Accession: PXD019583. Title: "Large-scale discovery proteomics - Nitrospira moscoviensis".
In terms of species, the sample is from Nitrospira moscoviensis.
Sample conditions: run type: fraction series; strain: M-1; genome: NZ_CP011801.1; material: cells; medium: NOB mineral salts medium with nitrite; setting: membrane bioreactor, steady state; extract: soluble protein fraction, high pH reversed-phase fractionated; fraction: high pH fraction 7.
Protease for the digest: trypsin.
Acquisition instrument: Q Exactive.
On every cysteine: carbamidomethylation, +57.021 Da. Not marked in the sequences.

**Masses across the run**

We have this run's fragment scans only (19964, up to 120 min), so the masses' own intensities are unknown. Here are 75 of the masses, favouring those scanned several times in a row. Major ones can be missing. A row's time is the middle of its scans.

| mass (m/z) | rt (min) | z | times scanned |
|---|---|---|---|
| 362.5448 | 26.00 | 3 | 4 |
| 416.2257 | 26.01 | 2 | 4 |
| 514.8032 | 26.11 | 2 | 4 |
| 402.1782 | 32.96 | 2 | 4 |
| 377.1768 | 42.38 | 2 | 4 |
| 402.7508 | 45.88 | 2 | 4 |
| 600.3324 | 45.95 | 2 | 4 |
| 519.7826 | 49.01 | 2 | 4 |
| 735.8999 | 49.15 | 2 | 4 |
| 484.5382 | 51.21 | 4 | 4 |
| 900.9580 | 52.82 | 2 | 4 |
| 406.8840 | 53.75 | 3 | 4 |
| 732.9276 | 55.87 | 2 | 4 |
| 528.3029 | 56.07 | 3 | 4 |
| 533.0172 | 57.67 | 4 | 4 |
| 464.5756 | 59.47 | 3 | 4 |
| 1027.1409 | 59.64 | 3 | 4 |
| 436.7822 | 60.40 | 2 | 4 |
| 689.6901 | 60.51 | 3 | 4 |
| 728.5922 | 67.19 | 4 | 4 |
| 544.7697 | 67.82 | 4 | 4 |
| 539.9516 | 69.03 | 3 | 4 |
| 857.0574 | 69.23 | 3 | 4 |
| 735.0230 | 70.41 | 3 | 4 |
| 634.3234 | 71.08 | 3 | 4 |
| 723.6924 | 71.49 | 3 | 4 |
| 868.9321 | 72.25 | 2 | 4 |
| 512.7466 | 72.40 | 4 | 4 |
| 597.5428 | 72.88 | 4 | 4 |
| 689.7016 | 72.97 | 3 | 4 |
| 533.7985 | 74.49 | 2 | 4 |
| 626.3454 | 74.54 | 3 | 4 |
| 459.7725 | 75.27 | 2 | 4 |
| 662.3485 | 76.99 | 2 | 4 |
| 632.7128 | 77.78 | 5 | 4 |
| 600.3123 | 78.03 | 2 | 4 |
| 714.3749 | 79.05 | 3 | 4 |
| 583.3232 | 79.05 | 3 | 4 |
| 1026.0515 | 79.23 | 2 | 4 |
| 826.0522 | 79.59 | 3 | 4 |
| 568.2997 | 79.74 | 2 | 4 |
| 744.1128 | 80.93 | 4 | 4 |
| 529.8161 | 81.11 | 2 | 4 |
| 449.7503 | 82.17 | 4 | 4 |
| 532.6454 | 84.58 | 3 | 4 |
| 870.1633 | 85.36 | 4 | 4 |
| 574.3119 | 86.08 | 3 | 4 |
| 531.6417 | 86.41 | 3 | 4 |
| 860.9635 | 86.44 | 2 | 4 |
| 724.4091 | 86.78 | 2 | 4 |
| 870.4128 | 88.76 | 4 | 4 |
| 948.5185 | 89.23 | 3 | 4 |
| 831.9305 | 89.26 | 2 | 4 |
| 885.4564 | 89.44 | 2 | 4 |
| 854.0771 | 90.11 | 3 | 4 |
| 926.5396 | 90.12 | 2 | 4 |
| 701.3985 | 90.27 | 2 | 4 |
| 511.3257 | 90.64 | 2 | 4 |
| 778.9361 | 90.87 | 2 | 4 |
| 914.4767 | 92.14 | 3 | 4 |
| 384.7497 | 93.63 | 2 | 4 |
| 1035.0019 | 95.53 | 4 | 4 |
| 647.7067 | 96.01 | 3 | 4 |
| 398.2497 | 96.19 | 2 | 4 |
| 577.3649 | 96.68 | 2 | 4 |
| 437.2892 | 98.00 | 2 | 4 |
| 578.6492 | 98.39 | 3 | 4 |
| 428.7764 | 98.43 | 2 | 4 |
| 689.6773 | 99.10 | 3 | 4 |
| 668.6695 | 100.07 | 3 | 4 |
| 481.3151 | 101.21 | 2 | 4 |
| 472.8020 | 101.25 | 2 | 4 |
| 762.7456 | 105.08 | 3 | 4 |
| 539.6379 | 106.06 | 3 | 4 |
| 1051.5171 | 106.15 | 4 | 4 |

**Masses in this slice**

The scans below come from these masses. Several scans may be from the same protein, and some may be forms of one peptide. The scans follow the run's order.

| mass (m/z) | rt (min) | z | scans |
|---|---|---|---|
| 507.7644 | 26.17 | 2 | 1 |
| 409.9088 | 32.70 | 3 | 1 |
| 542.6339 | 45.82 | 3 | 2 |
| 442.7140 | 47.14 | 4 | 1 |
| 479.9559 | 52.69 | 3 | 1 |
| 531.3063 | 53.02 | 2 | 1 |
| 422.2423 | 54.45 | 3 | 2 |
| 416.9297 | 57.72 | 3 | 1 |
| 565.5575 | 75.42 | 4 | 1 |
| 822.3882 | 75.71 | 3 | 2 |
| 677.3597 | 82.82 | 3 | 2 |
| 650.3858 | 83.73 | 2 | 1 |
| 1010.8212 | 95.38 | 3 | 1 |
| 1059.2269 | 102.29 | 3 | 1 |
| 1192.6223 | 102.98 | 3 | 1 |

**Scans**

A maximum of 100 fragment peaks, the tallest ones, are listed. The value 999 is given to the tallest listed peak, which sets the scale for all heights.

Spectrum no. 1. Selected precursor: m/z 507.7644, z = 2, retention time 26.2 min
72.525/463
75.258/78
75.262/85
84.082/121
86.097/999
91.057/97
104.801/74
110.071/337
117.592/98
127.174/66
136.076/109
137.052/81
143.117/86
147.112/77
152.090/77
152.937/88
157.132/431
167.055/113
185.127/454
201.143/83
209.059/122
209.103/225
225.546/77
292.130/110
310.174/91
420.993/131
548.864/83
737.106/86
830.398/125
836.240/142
Call: LAAGTYQYK
Probability: 90%
Other possibilities: none found
Assigned peaks:
ion	m/z
K-NH3 immonium	84.082
L/I immonium	86.097
Y immonium	136.076
y1	147.112
a2	157.132
b2	185.127
int YQ	292.130
y2	310.174
y7	830.398

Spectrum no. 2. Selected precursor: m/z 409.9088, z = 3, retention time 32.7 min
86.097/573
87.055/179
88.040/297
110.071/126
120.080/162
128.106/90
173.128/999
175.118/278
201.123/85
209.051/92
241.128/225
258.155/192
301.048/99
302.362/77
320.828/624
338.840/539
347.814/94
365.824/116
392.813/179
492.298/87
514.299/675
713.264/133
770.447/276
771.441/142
Call: SLTRPLSNIAR
Probability: 90%
Other possibilities: none found
Assigned peaks:
ion	m/z
L/I immonium	86.097
N immonium	87.055
a2	173.128
y1	175.118
b2	201.123
int TR	258.155
y9^2+	514.299
y7	770.447

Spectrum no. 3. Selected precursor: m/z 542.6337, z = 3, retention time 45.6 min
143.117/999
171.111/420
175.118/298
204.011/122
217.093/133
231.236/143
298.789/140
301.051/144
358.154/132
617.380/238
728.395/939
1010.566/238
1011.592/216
Call: AVAMSRPAGAPPVFVR
Probability: 90%
Other possibilities: none found
Assigned peaks:
ion	m/z
a2	143.117
b2	171.111
y1	175.118
y5	617.380
y14^2+	728.395
y10	1010.566

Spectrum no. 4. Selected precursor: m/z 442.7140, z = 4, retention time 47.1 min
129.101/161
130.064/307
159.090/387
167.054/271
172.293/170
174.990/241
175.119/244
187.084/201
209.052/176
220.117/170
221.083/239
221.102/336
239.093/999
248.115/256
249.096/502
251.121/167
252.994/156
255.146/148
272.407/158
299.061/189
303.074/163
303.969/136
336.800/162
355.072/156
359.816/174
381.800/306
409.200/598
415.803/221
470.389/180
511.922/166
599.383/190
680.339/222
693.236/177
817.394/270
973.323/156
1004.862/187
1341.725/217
Call: QHPGTWLMHGETFAR
Probability: 60%
Other possibilities: none found
Assigned peaks:
ion	m/z
W immonium	159.090
y1	175.119
b2-H2O	248.115
b2-NH3	249.096
y7^2+	409.200
y6	680.339
y7	817.394

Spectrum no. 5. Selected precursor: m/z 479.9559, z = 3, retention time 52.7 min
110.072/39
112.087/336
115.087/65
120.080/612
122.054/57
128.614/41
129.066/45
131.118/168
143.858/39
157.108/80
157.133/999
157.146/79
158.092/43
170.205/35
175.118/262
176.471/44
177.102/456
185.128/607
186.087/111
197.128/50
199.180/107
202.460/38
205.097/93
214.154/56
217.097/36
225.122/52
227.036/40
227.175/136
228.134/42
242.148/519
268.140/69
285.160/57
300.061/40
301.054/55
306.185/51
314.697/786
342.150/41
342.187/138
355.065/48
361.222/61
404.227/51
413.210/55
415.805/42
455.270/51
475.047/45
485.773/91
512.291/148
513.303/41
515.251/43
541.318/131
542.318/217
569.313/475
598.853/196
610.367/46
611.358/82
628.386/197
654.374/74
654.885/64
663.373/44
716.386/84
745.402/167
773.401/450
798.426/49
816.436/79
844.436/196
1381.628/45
Call: IQILLNDPSLRR
Probability: 90%
Other possibilities: none found
Assigned peaks:
ion	m/z
R-NH3 immonium	112.087
y1-H2O	157.108
y1-NH3	158.092
y1	175.118
a2	214.154
b2-NH3	225.122
b2	242.148
y5-NH3^2+	306.185
y5^2+	314.697
y8^2+	485.773
y9^2+	542.318
y10^2+	598.853
y5-NH3	611.358
y5	628.386
y11-NH3^2+	654.374

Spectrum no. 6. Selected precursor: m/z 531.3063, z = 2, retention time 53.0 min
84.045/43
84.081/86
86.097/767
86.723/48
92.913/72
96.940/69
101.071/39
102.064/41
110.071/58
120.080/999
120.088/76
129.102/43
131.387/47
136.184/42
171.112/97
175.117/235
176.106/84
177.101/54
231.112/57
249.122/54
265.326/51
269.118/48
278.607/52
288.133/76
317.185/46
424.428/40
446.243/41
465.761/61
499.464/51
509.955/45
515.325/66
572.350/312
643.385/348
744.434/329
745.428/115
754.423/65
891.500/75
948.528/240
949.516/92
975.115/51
Call: LGFTAGQLVR
Probability: 99%
Other possibilities: none found
Assigned peaks:
ion	m/z
Q-NH3 immonium	84.045
L/I immonium	86.097
Q immonium	101.071
F immonium	120.080
b2	171.112
y1	175.117
int FT-H2O	231.112
int FT	249.122
y9-H2O^2+	465.761
y4	515.325
y5	572.350
y6	643.385
y7	744.434
y8	891.500
y9	948.528

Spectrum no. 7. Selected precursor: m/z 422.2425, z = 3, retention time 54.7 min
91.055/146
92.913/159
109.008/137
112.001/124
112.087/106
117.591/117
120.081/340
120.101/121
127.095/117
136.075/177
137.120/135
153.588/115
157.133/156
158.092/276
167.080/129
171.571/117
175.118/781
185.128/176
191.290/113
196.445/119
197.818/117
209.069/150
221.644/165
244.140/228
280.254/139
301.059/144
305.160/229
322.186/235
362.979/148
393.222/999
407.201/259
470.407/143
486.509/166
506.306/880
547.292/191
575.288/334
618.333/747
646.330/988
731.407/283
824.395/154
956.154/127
Call: SRYPAAILAFR
Probability: 99%
Other possibilities: none found
Assigned peaks:
ion	m/z
R-NH3 immonium	112.087
F immonium	120.081
Y immonium	136.075
int AI-CO	157.133
y1-NH3	158.092
y1	175.118
int AI	185.128
b2	244.140
y2-NH3	305.160
y2	322.186
y3	393.222
b3	407.201
y4	506.306
a5	547.292
b5	575.288
a6	618.333
b6	646.330

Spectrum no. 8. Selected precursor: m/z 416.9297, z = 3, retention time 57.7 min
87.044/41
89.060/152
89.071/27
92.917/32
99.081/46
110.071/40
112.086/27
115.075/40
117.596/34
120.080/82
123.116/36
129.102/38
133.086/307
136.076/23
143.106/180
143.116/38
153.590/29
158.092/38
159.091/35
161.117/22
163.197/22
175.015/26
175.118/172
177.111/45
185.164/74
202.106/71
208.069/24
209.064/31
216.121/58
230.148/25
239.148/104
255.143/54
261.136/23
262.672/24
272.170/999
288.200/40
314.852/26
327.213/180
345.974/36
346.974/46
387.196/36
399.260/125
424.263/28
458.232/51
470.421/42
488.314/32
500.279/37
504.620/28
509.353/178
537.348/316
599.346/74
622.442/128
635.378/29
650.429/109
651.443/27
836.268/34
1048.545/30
Call: RGLPLIVIDPR
Probability: 99%
Other possibilities: none found
Assigned peaks:
ion	m/z
R-NH3 immonium	112.086
y1-NH3	158.092
y1	175.118
y2-NH3	255.143
y2	272.170
b3	327.213
y3	387.196
b4	424.263
y4	500.279
a5	509.353
b5	537.348
y5	599.346
b6	650.429

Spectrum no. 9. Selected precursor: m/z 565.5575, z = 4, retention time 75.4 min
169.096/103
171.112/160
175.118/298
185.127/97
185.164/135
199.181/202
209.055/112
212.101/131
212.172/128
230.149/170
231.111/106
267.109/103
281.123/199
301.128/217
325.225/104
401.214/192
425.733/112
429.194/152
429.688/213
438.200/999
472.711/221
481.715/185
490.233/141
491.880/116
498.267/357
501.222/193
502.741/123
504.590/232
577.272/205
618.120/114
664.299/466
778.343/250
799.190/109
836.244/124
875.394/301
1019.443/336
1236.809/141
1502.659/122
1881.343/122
Call: TKLVDFGLRPLFEASSPPER
Probability: 60%
Other possibilities: none found
Assigned peaks:
ion	m/z
y1	175.118
b2	230.149
b3-H2O	325.225
y3	401.214
y4	498.267

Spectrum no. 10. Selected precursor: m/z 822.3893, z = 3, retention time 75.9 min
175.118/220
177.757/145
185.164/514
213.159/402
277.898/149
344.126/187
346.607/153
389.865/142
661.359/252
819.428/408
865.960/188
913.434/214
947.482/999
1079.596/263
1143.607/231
Call: VCHSATVTGMMETLGASAATNSIR
Probability: 60%
Other possibilities: none found
Assigned peaks:
ion	m/z
y1	175.118
y6	661.359
y8	819.428
y10	947.482
y12-H2O	1143.607

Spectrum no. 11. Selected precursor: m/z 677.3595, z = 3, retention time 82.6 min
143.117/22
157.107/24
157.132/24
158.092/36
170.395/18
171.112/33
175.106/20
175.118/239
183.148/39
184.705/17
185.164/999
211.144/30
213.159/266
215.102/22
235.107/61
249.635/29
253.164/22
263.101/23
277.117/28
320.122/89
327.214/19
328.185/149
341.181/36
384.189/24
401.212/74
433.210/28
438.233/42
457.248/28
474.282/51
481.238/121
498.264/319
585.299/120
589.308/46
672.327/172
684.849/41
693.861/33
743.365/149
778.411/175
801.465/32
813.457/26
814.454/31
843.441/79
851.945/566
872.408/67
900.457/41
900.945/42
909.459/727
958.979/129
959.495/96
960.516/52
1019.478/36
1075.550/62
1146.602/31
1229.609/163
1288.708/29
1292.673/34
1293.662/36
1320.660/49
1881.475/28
Call: LVDFGLRPLFEASSPPER
Probability: 99%
Other possibilities: none found
Assigned peaks:
ion	m/z
int GL-CO	143.117
y1-H2O	157.107
y1-NH3	158.092
int GL	171.112
y1	175.118
int PL-CO	183.148
a2	185.164
int PL	211.144
b2	213.159
int VD	215.102
int DF-CO	235.107
y4^2+	249.635
int DF	263.101
int FE	277.117
int DFG	320.122
int GLR	327.214
b3	328.185
y3-NH3	384.189
y3	401.212
int FGLR	474.282
y4-NH3	481.238
y4	498.264
y5	585.299
y6	672.327
y12-NH3^2+	684.849
y7	743.365
y14^2+	778.411
b7	801.465
y15^2+	851.945
y8	872.408
y16-H2O^2+	900.457
y16-NH3^2+	900.945
y16^2+	909.459
y9	1019.478
y11	1229.609

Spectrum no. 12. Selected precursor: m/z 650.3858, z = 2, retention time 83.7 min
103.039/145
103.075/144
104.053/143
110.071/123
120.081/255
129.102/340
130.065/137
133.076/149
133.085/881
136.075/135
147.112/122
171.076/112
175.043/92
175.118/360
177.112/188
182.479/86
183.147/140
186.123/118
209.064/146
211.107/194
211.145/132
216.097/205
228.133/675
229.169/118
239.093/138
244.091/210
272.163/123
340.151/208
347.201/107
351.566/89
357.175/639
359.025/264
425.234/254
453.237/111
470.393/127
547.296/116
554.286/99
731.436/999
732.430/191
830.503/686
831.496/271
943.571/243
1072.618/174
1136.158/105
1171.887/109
Call: LNELVSAILATR
Probability: 99%
Other possibilities: none found
Assigned peaks:
ion	m/z
y1	175.118
b2-NH3	211.107
b2	228.133
b3-NH3	340.151
y3	347.201
b3	357.175
b4-NH3	453.237
y7	731.436
y8	830.503
y10	1072.618

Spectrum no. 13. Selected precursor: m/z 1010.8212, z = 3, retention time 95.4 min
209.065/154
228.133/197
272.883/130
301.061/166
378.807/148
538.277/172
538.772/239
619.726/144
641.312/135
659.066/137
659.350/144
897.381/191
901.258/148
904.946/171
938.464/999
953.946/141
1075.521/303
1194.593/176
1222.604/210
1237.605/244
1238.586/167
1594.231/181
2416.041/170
Call: RGELFTSFHFPGTDLNSLLSSSADESSK selected as M+1
Probability: 60%
Other possibilities: none found
Assigned peaks:
ion	m/z
int LN	228.133
b9^2+	538.277
y9	897.381
b8	938.464
b17^2+	953.946
b9	1075.521
a10	1194.593
b10	1222.604

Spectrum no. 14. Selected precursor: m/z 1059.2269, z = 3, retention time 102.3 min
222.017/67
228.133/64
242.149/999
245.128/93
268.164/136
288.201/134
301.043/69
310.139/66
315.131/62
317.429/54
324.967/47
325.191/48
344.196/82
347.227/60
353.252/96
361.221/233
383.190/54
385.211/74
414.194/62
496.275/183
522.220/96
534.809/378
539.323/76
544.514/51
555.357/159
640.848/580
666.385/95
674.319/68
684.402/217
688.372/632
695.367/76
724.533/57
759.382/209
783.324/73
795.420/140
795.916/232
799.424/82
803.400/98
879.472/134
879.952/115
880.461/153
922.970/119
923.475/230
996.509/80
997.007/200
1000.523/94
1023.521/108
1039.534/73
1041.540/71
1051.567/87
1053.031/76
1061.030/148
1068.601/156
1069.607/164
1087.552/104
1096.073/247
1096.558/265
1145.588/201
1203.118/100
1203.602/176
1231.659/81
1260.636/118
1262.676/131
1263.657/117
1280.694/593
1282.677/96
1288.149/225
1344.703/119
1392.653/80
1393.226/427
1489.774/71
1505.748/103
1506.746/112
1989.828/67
Call: VAAFPIGLDVAQFSPAPPDPDLRDELGLPR selected as M+2
Probability: 99%
Other possibilities: none found
Assigned peaks:
ion	m/z
b3	242.149
int FP	245.128
int PIG	268.164
int PPD	310.139
int DVAQ	414.194
int PIGLD	496.275
int PPDPD	522.220
y9^2+	534.809
y5	555.357
y11^2+	640.848
y6-H2O	666.385
y6	684.402
y14^2+	795.420
y14^2+ isotope	795.916
y7	799.424
y16^2+	879.472
y17^2+	922.970
y17^2+ isotope	923.475
y18^2+	996.509
y18^2+ isotope	997.007
y9	1068.601
y9 isotope	1069.607
y20-NH3^2+	1087.552
y20^2+	1096.073
y21^2+	1145.588
y22^2+	1203.118
y11-H2O	1262.676
y11-NH3	1263.657
y11	1280.694
y24^2+	1288.149
y25^2+	1344.703
y26^2+	1393.226

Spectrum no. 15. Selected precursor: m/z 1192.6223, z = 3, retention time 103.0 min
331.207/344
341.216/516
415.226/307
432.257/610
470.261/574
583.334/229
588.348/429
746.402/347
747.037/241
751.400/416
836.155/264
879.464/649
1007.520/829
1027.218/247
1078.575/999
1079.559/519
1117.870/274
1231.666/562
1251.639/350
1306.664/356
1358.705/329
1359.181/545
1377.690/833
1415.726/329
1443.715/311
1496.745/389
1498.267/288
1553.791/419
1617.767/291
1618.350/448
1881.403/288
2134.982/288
Call: NLIELYLSERPQGQSLQEVADLAQQYGVTGVR selected as M+1
Probability: 40%
Other possibilities: NLIELYLSERPQGQSLQ[Deamidated]EVADLAQQYGVTGVR, 20%; NLIELYLSERPQGQ[Deamidated]SLQEVADLAQQYGVTGVR, 15%; NLIELYLSERPQ[Deamidated]GQSLQEVADLAQQYGVTGVR, 15%
Either deamidation, or the instrument picked a heavier isotope.
Assigned peaks (top candidate):
ion	m/z
y3	331.207
b3	341.216
y4-NH3	415.226
y4	432.257
b4	470.261
b5	583.334
y6	588.348
b6	746.402
y7	751.400
y8	879.464
y9	1007.520
y10	1078.575
b10	1231.666
y12	1306.664
y25^2+	1358.705
y13	1377.690
y27^2+	1496.745

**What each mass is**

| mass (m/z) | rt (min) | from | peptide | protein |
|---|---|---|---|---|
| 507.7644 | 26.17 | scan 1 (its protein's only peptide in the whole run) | LAAGTYQYK | CBM20 domain-containing protein (A0A0K2GH50) (rests on one peptide) |
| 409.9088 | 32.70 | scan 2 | SLTRPLSNIAR | histidine kinase (A0A0K2G890) |
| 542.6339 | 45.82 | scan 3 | AVAMSRPAGAPPVFVR | histidine kinase (A0A0K2G890) |
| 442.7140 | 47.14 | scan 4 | QHPGTWLMHGETFAR (uncertain) | fdsA, if the peptide is right |
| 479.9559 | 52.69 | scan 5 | IQILLNDPSLRR | Putative Phosphatidylinositol alpha-mannosyltransferase (A0A0K2GH39) |
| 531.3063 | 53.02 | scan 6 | LGFTAGQLVR | fdsA |
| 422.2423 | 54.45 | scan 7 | SRYPAAILAFR | Putative Phosphatidylinositol alpha-mannosyltransferase (A0A0K2GH39) |
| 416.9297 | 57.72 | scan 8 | RGLPLIVIDPR | fdsA |
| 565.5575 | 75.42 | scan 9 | TKLVDFGLRPLFEASSPPER (uncertain) | histidine kinase (A0A0K2G890), if the peptide is right |
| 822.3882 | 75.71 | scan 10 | VCHSATVTGMMETLGASAATNSIR (uncertain) | fdsA, if the peptide is right |
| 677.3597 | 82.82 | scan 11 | LVDFGLRPLFEASSPPER | histidine kinase (A0A0K2G890) |
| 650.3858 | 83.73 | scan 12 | LNELVSAILATR | histidine kinase (A0A0K2G890) |
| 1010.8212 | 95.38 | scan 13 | RGELFTSFHFPGTDLNSLLSSSADESSK selected as M+1 (uncertain) | fdsA, if the peptide is right |
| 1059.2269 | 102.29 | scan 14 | VAAFPIGLDVAQFSPAPPDPDLRDELGLPR selected as M+2 | Putative Phosphatidylinositol alpha-mannosyltransferase (A0A0K2GH39) |
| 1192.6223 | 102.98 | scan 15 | NLIELYLSERPQGQSLQEVADLAQQYGVTGVR selected as M+1 (uncertain) | fdsA |

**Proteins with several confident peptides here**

- Scans 2, 3, 11 and 12: 4 peptides of histidine kinase (NITMOv2_0714, A0A0K2G890). These scans cover residues 50-67, 143-158, 198-208 and 310-321 of its 618 residues. Scan 9 may belong here too.
- Scans 5, 7 and 14: 3 peptides of Putative Phosphatidylinositol alpha-mannosyltransferase (NITMOv2_3525, A0A0K2GH39). These scans cover residues 62-72, 157-186 and 323-334 of its 371 residues.
- Scans 6, 8 and 15: 3 peptides of Formate dehydrogenase, alpha subunit (fdsA, A0A0K2GHV6). These scans cover residues 84-115, 405-415 and 822-831 of its 916 residues. Scans 4, 10 and 13 may belong here too.